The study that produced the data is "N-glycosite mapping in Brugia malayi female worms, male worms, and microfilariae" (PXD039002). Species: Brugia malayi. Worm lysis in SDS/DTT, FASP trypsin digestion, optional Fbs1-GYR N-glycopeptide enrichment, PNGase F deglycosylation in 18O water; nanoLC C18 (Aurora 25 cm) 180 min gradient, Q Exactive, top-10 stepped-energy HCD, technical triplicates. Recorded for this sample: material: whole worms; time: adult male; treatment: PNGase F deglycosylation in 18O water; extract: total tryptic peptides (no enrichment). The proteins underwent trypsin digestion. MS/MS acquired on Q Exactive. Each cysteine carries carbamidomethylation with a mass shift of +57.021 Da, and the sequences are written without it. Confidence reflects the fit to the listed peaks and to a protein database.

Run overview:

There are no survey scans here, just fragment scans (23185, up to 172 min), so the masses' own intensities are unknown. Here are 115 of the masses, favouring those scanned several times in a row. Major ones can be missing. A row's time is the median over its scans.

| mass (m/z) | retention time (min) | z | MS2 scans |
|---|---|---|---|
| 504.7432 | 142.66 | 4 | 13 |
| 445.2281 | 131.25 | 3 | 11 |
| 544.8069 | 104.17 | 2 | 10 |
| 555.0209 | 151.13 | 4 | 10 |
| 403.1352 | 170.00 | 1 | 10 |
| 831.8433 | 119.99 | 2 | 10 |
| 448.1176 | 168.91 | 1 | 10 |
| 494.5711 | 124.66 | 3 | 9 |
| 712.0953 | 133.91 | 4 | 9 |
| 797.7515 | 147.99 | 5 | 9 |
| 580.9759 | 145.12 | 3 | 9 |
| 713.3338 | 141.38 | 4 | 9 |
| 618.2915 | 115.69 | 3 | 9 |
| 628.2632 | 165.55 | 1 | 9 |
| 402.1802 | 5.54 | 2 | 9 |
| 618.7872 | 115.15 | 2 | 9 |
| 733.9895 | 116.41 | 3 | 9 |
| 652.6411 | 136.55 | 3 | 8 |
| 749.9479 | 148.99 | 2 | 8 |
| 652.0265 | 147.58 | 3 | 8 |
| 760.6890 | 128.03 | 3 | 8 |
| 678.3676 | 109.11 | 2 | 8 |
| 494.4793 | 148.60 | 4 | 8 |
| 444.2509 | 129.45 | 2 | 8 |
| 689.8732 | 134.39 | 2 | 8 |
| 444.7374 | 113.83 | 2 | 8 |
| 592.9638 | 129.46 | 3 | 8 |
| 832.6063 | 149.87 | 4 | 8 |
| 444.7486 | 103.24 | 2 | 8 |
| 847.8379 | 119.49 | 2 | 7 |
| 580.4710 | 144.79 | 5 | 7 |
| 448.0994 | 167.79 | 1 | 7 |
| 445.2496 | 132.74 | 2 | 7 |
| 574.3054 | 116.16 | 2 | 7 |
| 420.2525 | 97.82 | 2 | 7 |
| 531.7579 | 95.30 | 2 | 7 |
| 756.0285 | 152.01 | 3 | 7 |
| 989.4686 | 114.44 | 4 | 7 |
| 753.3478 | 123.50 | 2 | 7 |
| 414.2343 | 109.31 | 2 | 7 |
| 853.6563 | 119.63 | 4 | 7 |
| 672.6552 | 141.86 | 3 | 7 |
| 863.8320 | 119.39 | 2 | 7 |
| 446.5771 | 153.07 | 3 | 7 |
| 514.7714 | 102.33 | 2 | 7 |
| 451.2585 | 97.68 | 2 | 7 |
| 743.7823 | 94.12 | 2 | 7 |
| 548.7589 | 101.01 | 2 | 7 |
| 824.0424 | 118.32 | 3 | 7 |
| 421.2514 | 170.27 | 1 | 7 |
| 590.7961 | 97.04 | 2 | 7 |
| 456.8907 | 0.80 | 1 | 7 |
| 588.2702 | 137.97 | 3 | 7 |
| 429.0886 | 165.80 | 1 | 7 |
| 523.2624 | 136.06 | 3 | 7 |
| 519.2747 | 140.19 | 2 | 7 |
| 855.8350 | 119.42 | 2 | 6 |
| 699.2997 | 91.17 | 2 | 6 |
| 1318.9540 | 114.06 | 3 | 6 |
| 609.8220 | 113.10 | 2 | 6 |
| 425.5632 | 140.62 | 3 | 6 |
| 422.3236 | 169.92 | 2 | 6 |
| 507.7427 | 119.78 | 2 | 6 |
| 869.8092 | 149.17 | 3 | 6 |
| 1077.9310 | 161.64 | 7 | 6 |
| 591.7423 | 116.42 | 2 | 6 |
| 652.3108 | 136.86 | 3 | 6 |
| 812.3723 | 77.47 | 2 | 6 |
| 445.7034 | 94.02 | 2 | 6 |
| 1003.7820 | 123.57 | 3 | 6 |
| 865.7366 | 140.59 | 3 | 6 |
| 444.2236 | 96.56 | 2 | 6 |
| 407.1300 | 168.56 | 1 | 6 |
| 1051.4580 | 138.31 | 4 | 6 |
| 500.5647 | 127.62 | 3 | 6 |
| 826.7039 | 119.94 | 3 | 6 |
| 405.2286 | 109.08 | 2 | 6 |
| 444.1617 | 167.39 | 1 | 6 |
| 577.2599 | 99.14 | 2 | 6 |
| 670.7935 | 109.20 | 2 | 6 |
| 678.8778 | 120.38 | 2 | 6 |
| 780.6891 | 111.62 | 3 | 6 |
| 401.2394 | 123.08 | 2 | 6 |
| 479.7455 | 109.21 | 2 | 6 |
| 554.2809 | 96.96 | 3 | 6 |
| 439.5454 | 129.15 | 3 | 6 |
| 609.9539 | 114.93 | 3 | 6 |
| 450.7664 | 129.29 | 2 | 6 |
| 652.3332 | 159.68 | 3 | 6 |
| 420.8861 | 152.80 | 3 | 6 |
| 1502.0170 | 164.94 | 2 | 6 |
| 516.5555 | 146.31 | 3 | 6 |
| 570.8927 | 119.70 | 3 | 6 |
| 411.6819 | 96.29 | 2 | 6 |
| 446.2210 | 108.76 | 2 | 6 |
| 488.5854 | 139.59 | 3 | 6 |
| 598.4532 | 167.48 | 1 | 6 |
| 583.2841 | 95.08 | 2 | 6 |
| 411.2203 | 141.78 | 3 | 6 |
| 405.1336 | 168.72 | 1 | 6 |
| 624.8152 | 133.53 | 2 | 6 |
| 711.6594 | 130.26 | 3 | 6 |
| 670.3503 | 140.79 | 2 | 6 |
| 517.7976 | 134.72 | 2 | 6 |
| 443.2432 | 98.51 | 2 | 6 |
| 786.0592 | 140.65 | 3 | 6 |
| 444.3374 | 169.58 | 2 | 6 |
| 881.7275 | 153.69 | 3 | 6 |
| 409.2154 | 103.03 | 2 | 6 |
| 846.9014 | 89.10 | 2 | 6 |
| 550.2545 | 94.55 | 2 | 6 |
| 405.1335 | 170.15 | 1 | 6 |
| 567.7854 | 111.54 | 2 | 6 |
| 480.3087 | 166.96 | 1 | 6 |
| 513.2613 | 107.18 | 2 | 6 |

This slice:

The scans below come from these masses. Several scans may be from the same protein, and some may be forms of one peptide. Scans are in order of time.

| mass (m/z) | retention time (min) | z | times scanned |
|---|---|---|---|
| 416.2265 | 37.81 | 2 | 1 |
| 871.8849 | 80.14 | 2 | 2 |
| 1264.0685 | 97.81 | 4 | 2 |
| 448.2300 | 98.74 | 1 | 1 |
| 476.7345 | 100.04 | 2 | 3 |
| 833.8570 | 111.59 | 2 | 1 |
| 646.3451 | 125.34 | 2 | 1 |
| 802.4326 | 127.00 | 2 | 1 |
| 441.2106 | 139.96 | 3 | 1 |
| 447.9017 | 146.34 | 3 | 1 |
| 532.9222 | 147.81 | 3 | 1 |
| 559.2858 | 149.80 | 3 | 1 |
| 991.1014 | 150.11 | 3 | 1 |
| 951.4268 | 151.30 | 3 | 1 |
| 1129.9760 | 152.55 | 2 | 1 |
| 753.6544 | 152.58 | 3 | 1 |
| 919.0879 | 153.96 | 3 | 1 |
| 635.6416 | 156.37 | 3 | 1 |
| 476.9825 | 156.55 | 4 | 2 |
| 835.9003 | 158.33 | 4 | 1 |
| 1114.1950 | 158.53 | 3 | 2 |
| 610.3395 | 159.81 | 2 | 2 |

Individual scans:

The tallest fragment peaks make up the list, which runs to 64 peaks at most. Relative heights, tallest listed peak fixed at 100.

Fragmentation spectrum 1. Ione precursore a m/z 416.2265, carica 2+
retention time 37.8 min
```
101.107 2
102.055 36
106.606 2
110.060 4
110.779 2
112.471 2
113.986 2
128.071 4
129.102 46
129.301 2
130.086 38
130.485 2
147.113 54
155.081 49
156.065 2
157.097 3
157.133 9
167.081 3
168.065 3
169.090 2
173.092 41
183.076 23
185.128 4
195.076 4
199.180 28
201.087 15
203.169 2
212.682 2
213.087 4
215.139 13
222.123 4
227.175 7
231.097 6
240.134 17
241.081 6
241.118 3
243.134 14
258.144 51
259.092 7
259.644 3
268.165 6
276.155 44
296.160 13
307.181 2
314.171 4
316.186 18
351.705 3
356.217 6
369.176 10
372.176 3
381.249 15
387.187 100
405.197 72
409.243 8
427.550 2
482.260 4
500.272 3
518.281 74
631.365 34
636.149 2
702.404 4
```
Candidate peptides:
#1 EALIEEK, probability 99%
Protein: Translationally-controlled tumor protein homolog (bma-tct-1, A0A0J9Y3B9)
Fragment assignments: 387.187 y3-H2O; 518.281 y4; 405.197 y3; 147.113 y1; 258.144 y2-H2O; 129.102 y1-H2O; 276.155 y2; 173.092 a2; 130.086 y1-NH3; 102.055 a1; 631.365 y5; 199.180 LI-CO internal; 183.076 b2-H2O; 316.186 y5^2; 201.087 b2; 243.134 IE internal; 215.139 IE-CO internal; 296.160 b3-H2O; 157.133 AL-CO internal; 409.243 b4-H2O; 227.175 LI internal; 259.092 EE internal; 356.217 LIE internal; 231.097 EE-CO internal; 241.081 EE-H2O internal; 185.128 AL internal; 702.404 y6; 314.171 b3; 259.644 y4^2; 351.705 y6^2; 500.272 y4-H2O; 372.176 IEE internal; 307.181 y5-H2O^2; 101.107 immonium K

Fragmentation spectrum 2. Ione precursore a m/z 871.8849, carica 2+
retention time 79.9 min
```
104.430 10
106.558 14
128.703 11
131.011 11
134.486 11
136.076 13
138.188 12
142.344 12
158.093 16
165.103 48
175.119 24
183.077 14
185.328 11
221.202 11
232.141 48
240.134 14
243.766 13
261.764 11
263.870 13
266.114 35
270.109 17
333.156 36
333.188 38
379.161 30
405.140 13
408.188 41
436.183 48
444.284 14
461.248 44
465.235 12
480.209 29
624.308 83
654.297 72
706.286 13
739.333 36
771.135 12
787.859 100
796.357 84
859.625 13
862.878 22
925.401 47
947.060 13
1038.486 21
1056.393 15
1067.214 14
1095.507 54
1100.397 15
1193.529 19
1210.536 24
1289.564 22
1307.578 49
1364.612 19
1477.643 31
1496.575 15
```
Candidate peptides: no peptide assigned

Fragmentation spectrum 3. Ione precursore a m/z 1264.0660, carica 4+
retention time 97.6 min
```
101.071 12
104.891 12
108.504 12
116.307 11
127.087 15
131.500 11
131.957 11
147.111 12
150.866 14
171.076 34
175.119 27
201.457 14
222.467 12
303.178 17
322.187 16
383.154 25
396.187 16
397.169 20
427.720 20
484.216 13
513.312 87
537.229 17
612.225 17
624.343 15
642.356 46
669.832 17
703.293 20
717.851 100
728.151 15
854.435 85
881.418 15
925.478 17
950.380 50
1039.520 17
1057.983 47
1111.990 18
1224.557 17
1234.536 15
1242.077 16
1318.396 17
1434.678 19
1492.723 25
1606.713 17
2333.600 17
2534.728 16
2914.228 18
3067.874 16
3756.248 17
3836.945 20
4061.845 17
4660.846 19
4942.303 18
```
Candidate peptides: no reliable match

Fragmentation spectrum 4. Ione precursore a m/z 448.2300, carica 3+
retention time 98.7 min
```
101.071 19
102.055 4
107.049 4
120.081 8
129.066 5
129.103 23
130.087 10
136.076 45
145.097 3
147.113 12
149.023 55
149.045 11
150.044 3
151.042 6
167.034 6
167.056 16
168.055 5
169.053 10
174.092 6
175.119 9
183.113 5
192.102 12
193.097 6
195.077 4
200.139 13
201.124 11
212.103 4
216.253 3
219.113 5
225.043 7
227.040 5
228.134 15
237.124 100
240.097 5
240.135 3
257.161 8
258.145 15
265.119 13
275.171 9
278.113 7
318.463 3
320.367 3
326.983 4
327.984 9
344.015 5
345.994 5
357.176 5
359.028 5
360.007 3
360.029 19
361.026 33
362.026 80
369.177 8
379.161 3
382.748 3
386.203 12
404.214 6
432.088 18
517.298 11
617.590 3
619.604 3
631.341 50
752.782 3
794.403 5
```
Candidate peptides: unidentified
Seems to contain ions of: TYNLEQK (2+), giving 147.113 y1; 265.119 b2; 275.171 y2; 379.161 b3; 404.214 y3; 517.298 y4; 631.341 y5; 794.403 y6

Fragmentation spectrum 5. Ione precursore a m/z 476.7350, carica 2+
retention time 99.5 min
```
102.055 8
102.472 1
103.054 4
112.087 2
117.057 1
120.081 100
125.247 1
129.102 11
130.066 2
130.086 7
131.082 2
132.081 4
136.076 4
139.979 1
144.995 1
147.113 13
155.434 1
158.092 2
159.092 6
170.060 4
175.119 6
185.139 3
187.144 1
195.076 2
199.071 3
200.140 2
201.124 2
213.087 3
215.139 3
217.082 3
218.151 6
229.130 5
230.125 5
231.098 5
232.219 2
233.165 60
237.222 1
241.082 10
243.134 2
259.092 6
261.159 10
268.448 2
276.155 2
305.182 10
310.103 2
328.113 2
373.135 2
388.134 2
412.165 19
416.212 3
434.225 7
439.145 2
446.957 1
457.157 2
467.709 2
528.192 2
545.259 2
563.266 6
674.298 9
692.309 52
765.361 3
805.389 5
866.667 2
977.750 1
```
Candidate peptides:
#1 FIEEESAK, probability 99%
Protein: BMA-CYC-2.2 (Bma-cyc-2.2, A0A0K0J057)
Fragment assignments: 120.081 immonium F; 233.165 a2; 692.309 y6; 147.113 y1; 129.102 y1-H2O; 261.159 b2; 305.182 y3; 241.082 EE-H2O internal; 674.298 y6-H2O; 102.055 immonium E; 434.225 y4; 130.086 y1-NH3; 218.151 y2; 259.092 EE internal; 563.266 y5; 805.389 y7; 231.098 EE-CO internal; 217.082 ES internal; 416.212 y4-H2O; 215.139 IE-CO internal; 199.071 ES-H2O internal; 200.140 y2-H2O; 388.134 EEE internal; 243.134 IE internal; 545.259 y5-H2O; 201.124 y2-NH3

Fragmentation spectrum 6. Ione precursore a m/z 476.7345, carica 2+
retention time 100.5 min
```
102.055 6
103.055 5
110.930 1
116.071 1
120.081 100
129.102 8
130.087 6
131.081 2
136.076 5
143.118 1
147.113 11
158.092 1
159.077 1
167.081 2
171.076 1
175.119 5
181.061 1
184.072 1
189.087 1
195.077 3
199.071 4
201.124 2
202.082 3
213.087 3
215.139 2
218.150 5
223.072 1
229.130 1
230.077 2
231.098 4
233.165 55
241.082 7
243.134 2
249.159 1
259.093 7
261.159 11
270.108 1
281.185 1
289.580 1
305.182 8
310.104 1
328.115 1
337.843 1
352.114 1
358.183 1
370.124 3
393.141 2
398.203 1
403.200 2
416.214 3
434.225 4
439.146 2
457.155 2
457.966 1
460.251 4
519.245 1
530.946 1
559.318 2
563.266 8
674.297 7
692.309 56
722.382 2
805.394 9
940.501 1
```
The same precursor as scan 5. Recurring here: that scan's b2, y1, y2, y3, y4, y5, y6 and y7.
Candidate peptides:
#1 FIEEESAK, probability 99%
Protein: BMA-CYC-2.2 (Bma-cyc-2.2, A0A0K0J057)
Fragment assignments: 120.081 immonium F; 692.309 y6; 233.165 a2; 147.113 y1; 261.159 b2; 805.394 y7; 305.182 y3; 129.102 y1-H2O; 563.266 y5; 241.082 EE-H2O internal; 674.297 y6-H2O; 259.093 EE internal; 130.087 y1-NH3; 102.055 immonium E; 218.150 y2; 434.225 y4; 231.098 EE-CO internal; 416.214 y4-H2O; 243.134 IE internal; 215.139 IE-CO internal; 131.081 SA-CO internal; 403.200 y7^2; 201.124 y2-NH3; 519.245 b4; 159.077 SA internal

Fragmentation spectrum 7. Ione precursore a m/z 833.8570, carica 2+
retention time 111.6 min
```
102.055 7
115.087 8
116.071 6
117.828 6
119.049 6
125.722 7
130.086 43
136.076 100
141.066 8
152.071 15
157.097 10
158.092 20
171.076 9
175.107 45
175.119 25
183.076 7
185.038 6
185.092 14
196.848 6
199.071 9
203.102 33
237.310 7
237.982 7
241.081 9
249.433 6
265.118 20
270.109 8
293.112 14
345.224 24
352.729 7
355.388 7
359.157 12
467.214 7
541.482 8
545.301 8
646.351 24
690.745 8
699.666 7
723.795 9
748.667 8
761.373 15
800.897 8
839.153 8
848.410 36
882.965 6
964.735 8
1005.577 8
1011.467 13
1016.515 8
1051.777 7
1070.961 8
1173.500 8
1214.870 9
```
Candidate peptides: unidentified

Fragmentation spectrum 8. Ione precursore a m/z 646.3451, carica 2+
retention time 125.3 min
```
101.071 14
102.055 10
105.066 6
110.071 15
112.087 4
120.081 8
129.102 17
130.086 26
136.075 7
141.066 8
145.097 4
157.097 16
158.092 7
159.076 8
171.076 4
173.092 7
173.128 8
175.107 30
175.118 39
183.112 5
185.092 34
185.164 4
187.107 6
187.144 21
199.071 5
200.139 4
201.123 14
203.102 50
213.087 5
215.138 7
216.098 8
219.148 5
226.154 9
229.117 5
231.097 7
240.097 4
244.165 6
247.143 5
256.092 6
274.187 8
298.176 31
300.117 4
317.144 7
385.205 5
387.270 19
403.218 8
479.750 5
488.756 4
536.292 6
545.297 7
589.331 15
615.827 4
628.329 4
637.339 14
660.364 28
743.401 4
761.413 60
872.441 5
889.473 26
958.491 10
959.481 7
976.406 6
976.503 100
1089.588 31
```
Candidate peptides:
#1 TTISQTASDLVR, probability 99%
Protein: Guanine nucleotide-binding protein subunit gamma (Bm9259, A0A0J9XQA0)
Fragment assignments: 976.503 y9; 761.413 y7; 203.102 b2; 175.118 y1; 185.092 b2-H2O; 1089.588 y10; 298.176 b3-H2O; 175.107 a2; 660.364 y6; 889.473 y8; 187.144 TI-CO internal; 387.270 y3; 589.331 y5; 101.071 immonium Q; 637.339 precursor-H2O^2; 201.123 IS internal; 958.491 y9-H2O; 216.098 SQ internal; 173.128 IS-CO internal; 141.066 AS-H2O internal; 159.076 AS internal; 274.187 y2; 403.218 b4; 215.138 TI internal; 173.092 TA internal; 158.092 y1-NH3; 959.481 y9-NH3; 545.297 y10^2; 317.144 SQT internal; 536.292 y10-H2O^2; 479.750 y9-H2O^2; 872.441 y8-NH3; 183.112 IS-H2O internal; 385.205 b4-H2O; 229.117 DL internal; 743.401 y7-H2O; 488.756 y9^2; 145.097 TA-CO internal; 112.087 immonium R-NH3

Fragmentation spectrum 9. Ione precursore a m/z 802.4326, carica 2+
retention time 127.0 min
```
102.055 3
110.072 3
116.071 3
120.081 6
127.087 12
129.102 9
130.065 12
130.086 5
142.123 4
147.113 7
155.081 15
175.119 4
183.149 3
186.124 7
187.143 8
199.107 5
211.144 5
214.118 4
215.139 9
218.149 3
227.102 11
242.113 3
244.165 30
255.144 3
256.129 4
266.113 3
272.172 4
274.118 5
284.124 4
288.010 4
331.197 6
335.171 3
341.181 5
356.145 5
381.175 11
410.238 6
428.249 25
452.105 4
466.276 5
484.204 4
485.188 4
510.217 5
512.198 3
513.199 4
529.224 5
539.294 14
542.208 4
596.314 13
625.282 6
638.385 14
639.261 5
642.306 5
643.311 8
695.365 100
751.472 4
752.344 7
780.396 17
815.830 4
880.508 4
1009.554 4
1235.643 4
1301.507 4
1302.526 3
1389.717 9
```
Candidate peptides:
#1 ITPGPEEEIPIPSPK, probability 99%
Protein: LIM zinc-binding domain-containing protein (A0A8L7TGA5)
Fragment assignments: 695.365 y13^2; 244.165 y2; 428.249 y4; 155.081 PG internal; 638.385 y6; 127.087 PG-CO internal; 381.175 PGPE internal; 227.102 PE internal; 129.102 y1-H2O; 1389.717 y13; 215.139 b2; 187.143 a2; 147.113 y1; 410.238 y4-H2O; 331.197 y3; 211.144 IP internal; 639.261 PGPEEE internal; 356.145 PEE internal; 199.107 TP internal; 510.217 PGPEE internal; 130.086 y1-NH3; 485.188 PEEE internal; 880.508 y8; 751.472 y7; 256.129 TPG internal; 284.124 GPE internal; 1235.643 y11; 1009.554 y9; 183.149 IP-CO internal; 102.055 immonium E; 266.113 GPE-H2O internal

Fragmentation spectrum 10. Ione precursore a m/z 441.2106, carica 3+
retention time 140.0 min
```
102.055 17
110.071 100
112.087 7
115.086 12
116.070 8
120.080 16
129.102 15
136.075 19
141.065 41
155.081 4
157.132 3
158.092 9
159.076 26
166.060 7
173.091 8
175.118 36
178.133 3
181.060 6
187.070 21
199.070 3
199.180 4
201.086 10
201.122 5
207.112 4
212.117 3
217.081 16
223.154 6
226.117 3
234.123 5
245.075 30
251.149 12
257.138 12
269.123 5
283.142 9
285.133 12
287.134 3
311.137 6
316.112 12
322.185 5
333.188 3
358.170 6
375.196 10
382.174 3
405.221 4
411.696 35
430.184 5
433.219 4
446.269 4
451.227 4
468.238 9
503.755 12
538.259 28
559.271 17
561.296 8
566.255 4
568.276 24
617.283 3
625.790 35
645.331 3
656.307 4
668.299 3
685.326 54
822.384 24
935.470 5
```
Candidate peptides:
#1 ADEALHFYAER, probability 99%
Protein: Bm2028, isoform f; Bm2028, isoform g (Bma-clp-1.1, A0A4E9F8K5)
Fragment assignments: 110.071 immonium H; 685.326 y5; 175.118 y1; 411.696 y6^2; 625.790 y10^2; 245.075 DE internal; 538.259 y4; 159.076 a2; 568.276 y9^2; 822.384 y6; 187.070 b2; 136.075 immonium Y; 102.055 immonium E; 559.271 y9-H2O^2; 217.081 DE-CO internal; 120.080 immonium F; 251.149 LH internal; 503.755 y8^2; 257.138 HF-CO internal; 316.112 b3; 285.133 HF internal; 375.196 y3; 201.086 EA internal; 283.142 FY-CO internal; 158.092 y1-NH3; 468.238 y7^2; 173.091 EA-CO internal; 112.087 immonium R-NH3; 358.170 y3-NH3; 311.137 FY internal; 223.154 LH-CO internal; 935.470 y7; 322.185 ALH internal; 451.227 EALH internal; 287.134 y2-NH3; 668.299 y5-NH3; 382.174 FYA internal

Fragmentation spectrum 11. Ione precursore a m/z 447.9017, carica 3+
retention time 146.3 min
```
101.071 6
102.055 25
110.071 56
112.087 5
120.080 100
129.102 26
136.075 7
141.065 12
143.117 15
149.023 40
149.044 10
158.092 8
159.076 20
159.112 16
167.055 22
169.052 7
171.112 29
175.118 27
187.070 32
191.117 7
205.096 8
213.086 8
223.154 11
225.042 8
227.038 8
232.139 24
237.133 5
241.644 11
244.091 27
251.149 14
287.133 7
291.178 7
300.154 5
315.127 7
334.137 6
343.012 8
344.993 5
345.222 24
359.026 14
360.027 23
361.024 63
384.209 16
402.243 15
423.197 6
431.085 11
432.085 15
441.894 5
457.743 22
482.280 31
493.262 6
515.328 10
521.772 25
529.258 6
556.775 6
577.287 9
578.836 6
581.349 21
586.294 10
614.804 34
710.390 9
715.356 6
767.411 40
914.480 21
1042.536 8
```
Candidate peptides:
#1 LGEGAFGEVHLGR, probability 99%
Protein: Tyrosine-protein kinase (Bm5610, A0A1P6C537)
Fragment assignments: 120.080 immonium F; 110.071 immonium H; 767.411 y7; 614.804 y12^2; 187.070 GE internal; 482.280 y4; 171.112 b2; 175.118 y1; 244.091 GEG internal; 521.772 y10^2; 102.055 immonium E; 232.139 y2; 345.222 y3; 457.743 y8^2; 914.480 y8; 581.349 y5; 159.076 GE-CO internal; 384.209 y7^2; 143.117 a2; 251.149 HL internal; 241.644 y4^2; 223.154 HL-CO internal; 586.294 y11^2; 577.287 y11-H2O^2; 710.390 y6; 1042.536 y10; 158.092 y1-NH3; 205.096 FG internal; 291.178 y5^2; 315.127 GEGA internal; 423.197 GEVH internal; 493.262 y9^2; 334.137 FGE internal; 112.087 immonium R-NH3; 237.133 VH internal; 300.154 b3; 441.894 precursor-H2O^3

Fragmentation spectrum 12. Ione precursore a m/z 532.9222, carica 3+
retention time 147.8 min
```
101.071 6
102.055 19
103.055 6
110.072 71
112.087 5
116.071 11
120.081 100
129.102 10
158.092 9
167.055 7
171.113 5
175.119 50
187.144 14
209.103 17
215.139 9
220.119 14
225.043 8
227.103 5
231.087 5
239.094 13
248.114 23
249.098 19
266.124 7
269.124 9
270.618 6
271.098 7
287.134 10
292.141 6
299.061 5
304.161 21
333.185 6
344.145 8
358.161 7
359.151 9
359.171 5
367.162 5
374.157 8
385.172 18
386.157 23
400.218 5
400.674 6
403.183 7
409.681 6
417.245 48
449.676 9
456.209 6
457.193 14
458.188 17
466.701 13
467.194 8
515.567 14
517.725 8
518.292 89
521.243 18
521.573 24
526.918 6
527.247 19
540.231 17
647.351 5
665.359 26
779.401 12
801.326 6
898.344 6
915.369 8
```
Candidate peptides:
#1 QHHATENNFTLER, probability 99%
Protein: LIM zinc-binding domain-containing protein (A0A8L7TGA5)
Fragment assignments: 120.081 immonium F; 518.292 y4; 110.072 immonium H; 175.119 y1; 417.245 y3; 665.359 y5; 386.157 b3-NH3; 248.114 b2-H2O; 304.161 y2; 102.055 immonium E; 527.247 precursor-NH3^3; 249.098 b2-NH3; 385.172 b3-H2O; 458.188 b8-NH3^2; 540.231 b9^2; 209.103 HA internal; 187.144 TL-CO internal; 457.193 b4-NH3; 466.701 b8^2; 779.401 y6; 287.134 y2-NH3; 158.092 y1-NH3; 215.139 TL internal; 344.145 b6-NH3^2; 915.369 b8-NH3; 266.124 b2; 403.183 b3; 526.918 precursor-H2O^3; 801.326 b7-NH3; 333.185 y5^2; 400.674 b7-H2O^2; 456.209 b4-H2O; 409.681 b7^2; 101.071 a1; 400.218 y3-NH3; 647.351 y5-H2O; 112.087 immonium R-NH3

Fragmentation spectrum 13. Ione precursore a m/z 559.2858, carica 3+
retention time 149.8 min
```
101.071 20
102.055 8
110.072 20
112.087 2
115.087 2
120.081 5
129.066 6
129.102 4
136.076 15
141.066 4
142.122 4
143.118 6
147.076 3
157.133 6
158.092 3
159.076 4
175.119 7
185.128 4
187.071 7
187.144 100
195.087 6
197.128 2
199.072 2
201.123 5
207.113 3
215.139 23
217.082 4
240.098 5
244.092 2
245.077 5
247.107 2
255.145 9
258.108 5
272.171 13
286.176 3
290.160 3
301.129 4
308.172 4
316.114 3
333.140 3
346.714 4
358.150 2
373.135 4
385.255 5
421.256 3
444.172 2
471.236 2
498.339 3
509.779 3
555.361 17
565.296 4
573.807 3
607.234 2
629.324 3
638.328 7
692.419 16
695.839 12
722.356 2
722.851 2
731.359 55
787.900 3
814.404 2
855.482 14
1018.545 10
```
Candidate peptides:
#1 TLADEQYYHGLLPR, probability 99%
Protein: Tyrosine-protein kinase (Bm5610, A0A1P6C537)
Fragment assignments: 187.144 a2; 731.359 y12^2; 215.139 b2; 110.072 immonium H; 101.071 immonium Q; 555.361 y5; 692.419 y6; 136.076 immonium Y; 855.482 y7; 272.171 y2; 695.839 y11^2; 1018.545 y8; 255.145 y2-NH3; 102.055 immonium E; 638.328 y10^2; 175.119 y1; 187.071 AD internal; 157.133 LA-CO internal; 195.087 HG internal; 245.077 DE internal; 240.098 EQ-H2O internal; 258.108 EQ internal; 385.255 y3; 308.172 HGL internal; 301.129 YH internal; 159.076 AD-CO internal; 373.135 DEQ internal; 217.082 DE-CO internal; 185.128 LA internal; 565.296 y9-NH3^2; 346.714 y6^2; 787.900 y13^2; 158.092 y1-NH3; 316.114 ADE internal; 573.807 y9^2; 629.324 y10-H2O^2; 509.779 y8^2; 421.256 HGLL internal; 498.339 y4; 286.176 b3; 358.150 YHG internal; 444.172 ADEQ internal; 197.128 b2-H2O; 722.851 y12-NH3^2; 471.236 YHGL internal; 112.087 immonium R-NH3; 722.356 y12-H2O^2

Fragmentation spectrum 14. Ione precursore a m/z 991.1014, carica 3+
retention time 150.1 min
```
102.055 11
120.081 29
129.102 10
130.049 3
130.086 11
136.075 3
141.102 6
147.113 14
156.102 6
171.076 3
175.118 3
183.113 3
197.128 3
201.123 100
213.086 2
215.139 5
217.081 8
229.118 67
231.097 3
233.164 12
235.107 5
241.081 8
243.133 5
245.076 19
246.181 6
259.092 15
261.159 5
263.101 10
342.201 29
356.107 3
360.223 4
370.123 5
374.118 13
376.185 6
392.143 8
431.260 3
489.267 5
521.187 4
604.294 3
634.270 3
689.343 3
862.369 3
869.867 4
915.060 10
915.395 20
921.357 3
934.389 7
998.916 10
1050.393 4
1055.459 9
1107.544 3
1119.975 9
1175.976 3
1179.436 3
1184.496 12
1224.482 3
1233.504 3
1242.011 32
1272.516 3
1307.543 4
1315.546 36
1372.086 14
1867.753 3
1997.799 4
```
Candidate peptides:
#1 DILFDEEIEEEEEEDRFDEEANVK, probability 99%
Protein: Bm4089, isoform d (Bm4089, A0A4E9F495)
Fragment assignments: 201.123 a2; 229.118 b2; 1315.546 y21^2; 1242.011 y20^2; 342.201 b3; 120.081 immonium F; 915.395 y22^3+i; 245.076 DE internal; 259.092 EE internal; 1372.086 y22^2; 147.113 y1; 374.118 DEE internal; 233.164 LF-CO internal; 1184.496 y19^2; 102.055 immonium E; 130.086 y1-NH3; 129.102 y1-H2O; 263.101 FD internal; 915.060 y22^3; 998.916 y16^2; 1055.459 y17^2; 1119.975 y18^2; 392.143 FDE internal; 217.081 DE-CO internal; 241.081 EE-H2O internal; 934.389 y15^2; 376.185 LFD internal; 246.181 y2; 261.159 LF internal; 243.133 EI internal; 235.107 FD-CO internal; 215.139 EI-CO internal; 489.267 b4; 869.867 y14^2; 521.187 FDEE internal; 360.223 y3; 356.107 DEE-H2O internal; 431.260 y4; 231.097 EE-CO internal; 1867.753 y15; 604.294 b5; 689.343 y6; 1175.976 y19-NH3^2; 1233.504 y20-NH3^2; 862.369 b7; 1107.544 y9

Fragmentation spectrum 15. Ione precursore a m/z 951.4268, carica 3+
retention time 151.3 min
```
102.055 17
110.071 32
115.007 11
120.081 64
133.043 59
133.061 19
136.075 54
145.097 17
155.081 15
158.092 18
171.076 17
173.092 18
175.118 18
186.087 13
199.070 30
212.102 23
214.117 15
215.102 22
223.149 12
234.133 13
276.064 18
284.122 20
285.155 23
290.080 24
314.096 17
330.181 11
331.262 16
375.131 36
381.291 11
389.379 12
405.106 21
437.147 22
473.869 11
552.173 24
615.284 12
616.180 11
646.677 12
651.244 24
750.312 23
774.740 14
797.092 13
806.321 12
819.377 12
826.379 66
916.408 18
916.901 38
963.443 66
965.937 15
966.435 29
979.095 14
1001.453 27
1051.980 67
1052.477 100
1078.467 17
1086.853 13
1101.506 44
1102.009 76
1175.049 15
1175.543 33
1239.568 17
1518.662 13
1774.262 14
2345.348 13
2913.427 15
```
Candidate peptides:
#1 VDCEFVTAVNAEYLYDHPNYNYR, probability 99%
Protein: Bm6158 (Bm6158, A0A0K0JLX1)
Fragment assignments: 1052.477 y17^2+i; 1102.009 y18^2+i; 1051.980 y17^2; 826.379 y6; 963.443 y7; 120.081 immonium F; 133.043 immonium C(cam); 136.075 immonium Y; 1101.506 y18^2; 916.901 y14^2+i; 375.131 b3; 1175.543 y19^2+i; 110.071 immonium H; 966.435 y15^2+i; 1001.453 y16^2; 290.080 CE internal; 552.173 DCEF internal; 651.244 b5; 750.312 b6; 285.155 AVN internal; 212.102 PN internal; 215.102 b2; 437.147 CEF internal; 405.106 DCE internal; 173.092 TA internal; 175.118 y1; 916.408 y14^2; 276.064 DC internal; 158.092 y1-NH3; 102.055 immonium E; 145.097 TA-CO internal; 1078.467 y8; 1239.568 y20^2; 155.081 TA-H2O internal; 965.937 y15^2; 1175.049 y19^2; 214.117 VN internal; 186.087 NA internal; 615.284 y4

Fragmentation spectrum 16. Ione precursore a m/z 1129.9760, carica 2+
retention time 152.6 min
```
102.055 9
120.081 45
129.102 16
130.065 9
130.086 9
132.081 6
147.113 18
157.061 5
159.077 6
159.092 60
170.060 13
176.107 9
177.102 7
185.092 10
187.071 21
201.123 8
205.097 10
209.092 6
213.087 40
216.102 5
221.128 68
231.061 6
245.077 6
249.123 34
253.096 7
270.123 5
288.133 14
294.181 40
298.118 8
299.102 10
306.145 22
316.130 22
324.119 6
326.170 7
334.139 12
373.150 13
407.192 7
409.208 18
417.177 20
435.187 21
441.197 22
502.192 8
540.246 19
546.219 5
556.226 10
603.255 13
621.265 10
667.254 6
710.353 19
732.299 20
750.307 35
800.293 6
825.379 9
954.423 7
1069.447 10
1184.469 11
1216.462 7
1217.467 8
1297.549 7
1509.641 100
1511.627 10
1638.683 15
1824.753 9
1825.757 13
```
Candidate peptides:
#1 TFGEWEPDIDDEDGIMDFK, probability 99%
Protein: Uncharacterized protein (Bm137, A0A4E9FE40)
Fragment assignments: 1509.641 y13; 221.128 a2; 159.092 immonium W; 120.081 immonium F; 294.181 y2; 213.087 PD internal; 750.307 b6; 249.123 b2; 441.197 PDID internal; 316.130 EW internal; 306.145 b3; 187.071 GE internal; 435.187 b4; 417.177 b4-H2O; 732.299 b6-H2O; 710.353 y6; 540.246 y4; 409.208 y3; 147.113 y1; 129.102 y1-H2O; 1638.683 y14; 288.133 b3-H2O; 603.255 b5-H2O; 1825.757 y15+i; 373.150 GEW internal; 334.139 FGE internal; 1184.469 y10; 185.092 PD-CO internal; 621.265 b5; 205.097 FG internal; 1069.447 y9; 556.226 PDIDD internal; 102.055 immonium E; 130.086 y1-NH3; 825.379 y7; 1824.753 y15; 502.192 GEWE internal; 298.118 EW-H2O internal; 407.192 a4; 954.423 y8; 1297.549 y11; 326.170 PDI internal; 177.102 FG-CO internal; 245.077 DE internal; 159.077 GE-CO internal; 231.061 DD internal

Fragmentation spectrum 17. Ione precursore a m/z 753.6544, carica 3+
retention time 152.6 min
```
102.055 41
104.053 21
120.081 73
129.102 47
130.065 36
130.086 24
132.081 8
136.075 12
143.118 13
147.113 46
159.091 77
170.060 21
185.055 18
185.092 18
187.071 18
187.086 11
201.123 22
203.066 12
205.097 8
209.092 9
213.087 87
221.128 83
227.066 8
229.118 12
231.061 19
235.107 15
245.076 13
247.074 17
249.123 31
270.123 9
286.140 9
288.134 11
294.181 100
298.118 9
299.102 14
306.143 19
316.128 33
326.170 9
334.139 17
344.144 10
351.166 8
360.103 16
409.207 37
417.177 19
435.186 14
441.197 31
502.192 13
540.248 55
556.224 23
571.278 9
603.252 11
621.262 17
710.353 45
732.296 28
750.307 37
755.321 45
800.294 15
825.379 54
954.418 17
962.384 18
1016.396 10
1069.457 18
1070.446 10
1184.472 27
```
Same neutral mass as scan 16, at another charge and at about the same time. Recurring here: scan 16's y2, y3, y4, y6, y7, y8, y9 and y10.
Candidate peptides:
#1 TFGEWEPDIDDEDGIMDFK, probability 99%
Protein: Uncharacterized protein (Bm137, A0A4E9FE40)
Fragment assignments: 294.181 y2; 213.087 PD internal; 221.128 a2; 159.091 immonium W; 120.081 immonium F; 540.248 y4; 825.379 y7; 129.102 y1-H2O; 147.113 y1; 755.321 y13^2; 710.353 y6; 102.055 immonium E; 409.207 y3; 750.307 b6; 316.128 EW internal; 441.197 PDID internal; 249.123 b2; 732.296 b6-H2O; 1184.472 y10; 130.086 y1-NH3; 556.224 PDIDD internal; 201.123 DI-CO internal; 104.053 immonium M; 231.061 DD internal; 306.143 b3; 417.177 b4-H2O; 962.384 b8; 1069.457 y9; 185.092 PD-CO internal; 187.071 GE internal; 334.139 FGE internal; 621.262 b5; 954.418 y8; 247.074 MD internal; 360.103 DDE internal; 435.186 b4; 502.192 GEWE internal; 245.076 DE internal; 229.118 DI internal; 203.066 DD-CO internal; 603.252 b5-H2O; 288.134 b3-H2O; 1070.446 y18-H2O^2; 344.144 DID internal; 298.118 EW-H2O internal; 286.140 DGI internal; 326.170 PDI internal; 205.097 FG internal; 227.066 DE-H2O internal

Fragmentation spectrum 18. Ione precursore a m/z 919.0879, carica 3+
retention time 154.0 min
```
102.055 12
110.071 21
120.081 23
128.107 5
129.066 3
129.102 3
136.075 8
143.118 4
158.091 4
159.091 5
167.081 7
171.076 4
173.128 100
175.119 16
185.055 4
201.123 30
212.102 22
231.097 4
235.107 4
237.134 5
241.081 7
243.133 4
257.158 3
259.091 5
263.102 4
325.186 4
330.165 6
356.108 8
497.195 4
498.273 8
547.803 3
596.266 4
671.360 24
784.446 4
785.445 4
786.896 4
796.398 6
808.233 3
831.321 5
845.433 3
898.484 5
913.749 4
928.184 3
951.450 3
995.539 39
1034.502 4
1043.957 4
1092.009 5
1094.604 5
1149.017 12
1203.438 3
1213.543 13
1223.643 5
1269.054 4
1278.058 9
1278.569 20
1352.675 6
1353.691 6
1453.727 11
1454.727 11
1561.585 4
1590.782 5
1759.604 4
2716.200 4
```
Candidate peptides:
#1 SLEEDDFDDVHTEEVPNLPNWVR, probability 99%
Protein: Carboxypeptidase Q (Bm9816, A0A1U7F0Y6)
Fragment assignments: 173.128 a2; 995.539 y8; 201.123 b2; 671.360 y5; 120.081 immonium F; 212.102 PN internal; 110.071 immonium H; 1278.569 y21^2+i; 175.119 y1; 1213.543 y20^2; 102.055 immonium E; 1149.017 y19^2; 1454.727 y12+i; 1453.727 y12; 1278.058 y21^2; 498.273 y8^2; 241.081 EE-H2O internal; 330.165 b3; 1352.675 y11; 259.091 EE internal; 1590.782 y13; 831.321 b14^2; 1094.604 y9; 1223.643 y10; 898.484 y7; 159.091 immonium W; 237.134 VH internal; 231.097 TE internal; 325.186 PNL internal; 1269.054 y21-H2O^2; 235.107 DF-CO internal; 786.896 y13-H2O^2; 243.133 LE internal; 497.195 HTEE internal; 158.091 y1-NH3; 785.445 y6+i; 263.102 DF internal; 784.446 y6; 951.450 y16-H2O^2; 257.158 y2-NH3; 547.803 y9^2; 845.433 y14^2

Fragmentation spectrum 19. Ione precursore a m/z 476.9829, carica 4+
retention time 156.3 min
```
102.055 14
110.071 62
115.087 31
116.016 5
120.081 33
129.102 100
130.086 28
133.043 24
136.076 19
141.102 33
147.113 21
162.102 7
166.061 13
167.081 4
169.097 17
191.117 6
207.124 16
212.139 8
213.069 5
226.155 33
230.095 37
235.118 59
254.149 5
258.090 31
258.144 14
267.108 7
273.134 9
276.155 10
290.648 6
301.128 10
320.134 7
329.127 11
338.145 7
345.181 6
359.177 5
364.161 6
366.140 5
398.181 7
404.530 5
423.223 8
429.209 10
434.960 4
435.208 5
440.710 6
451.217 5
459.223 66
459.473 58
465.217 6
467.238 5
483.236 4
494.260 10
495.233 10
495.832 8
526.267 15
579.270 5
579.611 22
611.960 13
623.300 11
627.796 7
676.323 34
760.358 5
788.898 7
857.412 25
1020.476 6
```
Candidate peptides:
#1 APCPKPPHYPHEAFEK, probability 99%
Protein: Uncharacterized protein (Bm137, A0A4E9FE40)
Fragment assignments: 129.102 y1-H2O; 459.223 y15^4; 110.071 immonium H; 235.118 PH internal; 459.473 y15^4+i; 230.095 PC-CO internal; 676.323 y11^2; 226.155 PK internal; 141.102 a2; 120.081 immonium F; 258.090 PC internal; 130.086 y1-NH3; 857.412 y7; 133.043 immonium C(cam); 579.611 y14^3; 147.113 y1; 136.076 immonium Y; 169.097 b2; 207.124 PH-CO internal; 526.267 y13^3; 102.055 immonium E; 258.144 y2-H2O; 611.960 y15^3; 329.127 b3; 623.300 y5; 495.233 PPHY internal; 301.128 a3; 429.209 y7^2; 276.155 y2; 494.260 y4; 423.223 y3; 627.796 y10^2; 788.898 y13^2; 398.181 PHY internal; 338.145 HEA internal; 267.108 HE internal; 320.134 HEA-H2O internal; 364.161 PHE internal; 1020.476 y8; 760.358 y6; 579.270 y9^2; 451.217 y11^3; 435.208 y14^4+i; 483.236 PCPK internal; 434.960 y14^4

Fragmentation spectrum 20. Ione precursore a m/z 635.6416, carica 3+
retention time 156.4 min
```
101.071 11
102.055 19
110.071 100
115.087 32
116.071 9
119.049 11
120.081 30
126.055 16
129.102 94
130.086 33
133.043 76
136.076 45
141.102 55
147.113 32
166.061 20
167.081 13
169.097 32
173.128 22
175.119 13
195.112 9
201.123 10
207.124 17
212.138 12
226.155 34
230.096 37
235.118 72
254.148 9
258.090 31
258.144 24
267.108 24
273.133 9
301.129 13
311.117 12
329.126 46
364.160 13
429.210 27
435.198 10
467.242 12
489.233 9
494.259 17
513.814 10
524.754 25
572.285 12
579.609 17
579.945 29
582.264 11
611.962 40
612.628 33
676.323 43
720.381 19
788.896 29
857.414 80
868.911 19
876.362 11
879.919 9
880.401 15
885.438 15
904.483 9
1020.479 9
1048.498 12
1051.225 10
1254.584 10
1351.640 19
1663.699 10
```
Same neutral mass as scan 19, at another charge and at about the same time. The peaks in common include scan 19's y4, y7, y7^2, y8, y11^2, y13^2, y14^3 and y15^3.
Candidate peptides:
#1 APCPKPPHYPHEAFEK, probability 99%
Protein: Uncharacterized protein (Bm137, A0A4E9FE40)
Fragment assignments: 110.071 immonium H; 129.102 y1-H2O; 857.414 y7; 133.043 immonium C(cam); 235.118 PH internal; 141.102 a2; 329.126 b3; 136.076 immonium Y; 676.323 y11^2; 611.962 y15^3; 230.096 PC-CO internal; 226.155 PK internal; 130.086 y1-NH3; 169.097 b2; 147.113 y1; 258.090 PC internal; 120.081 immonium F; 579.945 y14^3+i; 788.896 y13^2; 429.210 y7^2; 524.754 b9^2; 258.144 y2-H2O; 267.108 HE internal; 102.055 immonium E; 1351.640 y11; 720.381 PKPPHY internal; 868.911 y14^2; 207.124 PH-CO internal; 494.259 y4; 579.609 y14^3; 885.438 b8; 301.129 a3; 364.160 PHE internal; 311.117 b3-H2O; 1048.498 b9; 582.264 PHEAF internal; 1254.584 y10; 435.198 PHEA internal; 195.112 PP internal; 1020.479 y8

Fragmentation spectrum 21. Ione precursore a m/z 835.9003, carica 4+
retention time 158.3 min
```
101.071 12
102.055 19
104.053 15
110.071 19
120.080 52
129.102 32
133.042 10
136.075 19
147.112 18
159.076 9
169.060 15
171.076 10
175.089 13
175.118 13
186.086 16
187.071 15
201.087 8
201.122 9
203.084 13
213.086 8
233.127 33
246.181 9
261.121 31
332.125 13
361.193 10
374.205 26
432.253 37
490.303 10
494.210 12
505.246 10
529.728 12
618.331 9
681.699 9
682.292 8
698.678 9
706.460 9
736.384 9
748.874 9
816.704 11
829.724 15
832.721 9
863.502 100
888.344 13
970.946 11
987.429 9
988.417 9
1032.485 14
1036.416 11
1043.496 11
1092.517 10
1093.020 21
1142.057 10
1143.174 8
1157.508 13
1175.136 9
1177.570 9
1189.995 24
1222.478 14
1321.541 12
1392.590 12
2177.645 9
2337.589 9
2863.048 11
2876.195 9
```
Candidate peptides:
#1 MAEGQGEGQVAVVEYRDEEDGEVPYLMLVK, probability 90%
Protein: Translationally-controlled tumor protein homolog (bma-tct-1, A0A0J9Y3B9)
Fragment assignments: 863.502 y7; 432.253 y7^2; 129.102 y1-H2O; 374.205 PYL internal; 1189.995 b22^2; 1093.020 y18^2+i; 102.055 immonium E; 136.075 immonium Y; 147.112 y1; 104.053 immonium M; 1157.508 b12; 888.344 b9; 175.089 a2; 203.084 b2; 332.125 b3; 101.071 immonium Q; 1142.057 y19^2; 505.246 PYLM internal; 1092.517 y18^2; 490.303 y4; 246.181 y2; 1177.570 y20^2; 618.331 PYLML internal

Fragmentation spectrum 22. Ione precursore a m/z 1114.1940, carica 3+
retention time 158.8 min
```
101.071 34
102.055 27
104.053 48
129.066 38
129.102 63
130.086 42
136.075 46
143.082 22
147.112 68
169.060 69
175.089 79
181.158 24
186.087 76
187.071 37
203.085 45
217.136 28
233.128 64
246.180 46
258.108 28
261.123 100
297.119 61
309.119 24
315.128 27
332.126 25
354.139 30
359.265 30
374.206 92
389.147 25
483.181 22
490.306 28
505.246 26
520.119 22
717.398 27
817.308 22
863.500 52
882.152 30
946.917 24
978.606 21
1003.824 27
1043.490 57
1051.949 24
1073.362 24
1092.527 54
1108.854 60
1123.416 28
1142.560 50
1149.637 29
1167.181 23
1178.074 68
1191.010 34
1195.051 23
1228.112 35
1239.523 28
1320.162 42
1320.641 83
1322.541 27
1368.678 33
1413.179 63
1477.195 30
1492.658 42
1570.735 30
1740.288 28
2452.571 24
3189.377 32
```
The same neutral mass as scan 21, at another charge and at about the same time. Recurring here: scan 21's b2, b3, y1, y2, y4, y7 and y18^2.
Candidate peptides:
#1 MAEGQGEGQVAVVEYRDEEDGEVPYLMLVK, probability 90%
Protein: Translationally-controlled tumor protein homolog (bma-tct-1, A0A0J9Y3B9)
Fragment assignments: 374.206 PYL internal; 175.089 a2; 147.112 y1; 129.102 y1-H2O; 297.119 EGQ-H2O internal; 1092.527 y18^2; 863.500 y7; 104.053 immonium M; 136.075 immonium Y; 246.180 y2; 203.085 b2; 130.086 y1-NH3; 101.071 immonium Q; 359.265 y3; 258.108 AEG internal; 490.306 y4; 1239.523 b23^2; 1003.824 y27^3; 717.398 PYLMLV internal; 315.128 EGQ internal; 102.055 immonium E; 505.246 PYLM internal; 332.126 b3; 389.147 b4

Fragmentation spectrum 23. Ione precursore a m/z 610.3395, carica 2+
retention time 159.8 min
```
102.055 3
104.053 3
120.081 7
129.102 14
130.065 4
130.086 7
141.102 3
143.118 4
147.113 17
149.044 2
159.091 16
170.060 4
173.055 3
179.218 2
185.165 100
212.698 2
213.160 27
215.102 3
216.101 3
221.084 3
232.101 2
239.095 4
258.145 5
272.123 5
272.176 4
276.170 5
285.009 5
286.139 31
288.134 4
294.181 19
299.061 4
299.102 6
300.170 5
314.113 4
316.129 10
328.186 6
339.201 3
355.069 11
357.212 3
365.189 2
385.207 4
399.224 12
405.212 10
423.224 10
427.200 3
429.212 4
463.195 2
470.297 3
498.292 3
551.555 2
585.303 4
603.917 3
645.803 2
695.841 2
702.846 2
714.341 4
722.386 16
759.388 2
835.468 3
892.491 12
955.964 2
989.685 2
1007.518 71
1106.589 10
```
Candidate peptides:
#1 LVDGLIWEFK, probability 99%
Protein: Translationally-controlled tumor protein homolog (bma-tct-1, A0A0J9Y3B9)
Fragment assignments: 185.165 a2; 1007.518 y8; 286.139 DGL internal; 213.160 b2; 294.181 y2; 147.113 y1; 722.386 y5; 159.091 immonium W; 129.102 y1-H2O; 892.491 y7; 399.224 DGLI internal; 405.212 y3-H2O; 423.224 y3; 1106.589 y9; 316.129 WE internal; 120.081 immonium F; 130.086 y1-NH3; 328.186 b3; 272.123 VDG internal; 276.170 y2-H2O; 300.170 IW internal; 288.134 WE-CO internal; 429.212 IWE internal; 272.176 IW-CO internal; 385.207 b4; 498.292 b5; 215.102 VD internal; 470.297 a5; 102.055 immonium E; 173.055 DG internal; 835.468 y6; 357.212 a4; 463.195 WEF internal

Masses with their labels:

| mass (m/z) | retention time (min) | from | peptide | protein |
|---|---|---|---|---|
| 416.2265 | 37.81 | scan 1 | EALIEEK | bma-tct-1 |
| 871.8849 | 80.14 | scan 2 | unknown | - |
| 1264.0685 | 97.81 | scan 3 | unknown | - |
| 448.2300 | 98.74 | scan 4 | unknown | - |
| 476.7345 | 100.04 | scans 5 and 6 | FIEEESAK | Bma-cyc-2.2 |
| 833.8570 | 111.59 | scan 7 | unknown | - |
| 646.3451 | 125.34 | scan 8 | TTISQTASDLVR | Guanine nucleotide-binding protein subunit gamma (A0A0J9XQA0) |
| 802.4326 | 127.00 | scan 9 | ITPGPEEEIPIPSPK | LIM zinc-binding domain-containing protein (A0A8L7TGA5) |
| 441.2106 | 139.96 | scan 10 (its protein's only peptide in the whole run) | ADEALHFYAER | Bma-clp-1.1 (rests on one peptide) |
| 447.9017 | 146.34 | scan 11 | LGEGAFGEVHLGR | Tyrosine-protein kinase (A0A1P6C537) |
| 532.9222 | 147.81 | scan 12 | QHHATENNFTLER | LIM zinc-binding domain-containing protein (A0A8L7TGA5) |
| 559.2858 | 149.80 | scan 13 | TLADEQYYHGLLPR | Tyrosine-protein kinase (A0A1P6C537) |
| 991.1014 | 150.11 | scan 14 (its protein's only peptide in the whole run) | DILFDEEIEEEEEEDRFDEEANVK | Bm4089, isoform d (A0A4E9F495) (rests on one peptide) |
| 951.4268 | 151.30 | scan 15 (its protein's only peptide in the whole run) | VDCEFVTAVNAEYLYDHPNYNYR | Bm6158 (A0A0K0JLX1) (rests on one peptide) |
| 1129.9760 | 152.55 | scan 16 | TFGEWEPDIDDEDGIMDFK | Bm137 |
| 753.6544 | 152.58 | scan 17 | TFGEWEPDIDDEDGIMDFK | Bm137 |
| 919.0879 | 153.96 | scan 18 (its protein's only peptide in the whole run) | SLEEDDFDDVHTEEVPNLPNWVR | Carboxypeptidase Q (A0A1U7F0Y6) (rests on one peptide) |
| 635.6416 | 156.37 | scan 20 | APCPKPPHYPHEAFEK | Bm137 |
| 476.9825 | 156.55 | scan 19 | APCPKPPHYPHEAFEK | Bm137 |
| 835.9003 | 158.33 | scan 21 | MAEGQGEGQVAVVEYRDEEDGEVPYLMLVK | bma-tct-1 |
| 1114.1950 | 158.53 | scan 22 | MAEGQGEGQVAVVEYRDEEDGEVPYLMLVK | bma-tct-1 |
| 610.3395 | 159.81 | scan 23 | LVDGLIWEFK | bma-tct-1 |

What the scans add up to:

- Scans 1, 21, 22 and 23: 3 peptides of Translationally-controlled tumor protein homolog (bma-tct-1, A0A0J9Y3B9). These scans cover residues 22-31 and 144-180 of its 181 residues.
- Scans 9 and 12: 2 peptides of LIM zinc-binding domain-containing protein (A0A8L7TGA5). These scans cover residues 158-185 of its 308 residues.
- Scans 11 and 13: 2 peptides of Tyrosine-protein kinase (Bm5610, A0A1P6C537). These scans cover residues 5-18 and 128-140 of its 426 residues.
- Scans 16, 17, 19 and 20: 2 peptides of Uncharacterized protein (Bm137, A0A4E9FE40). These scans cover residues 75-109 of its 112 residues.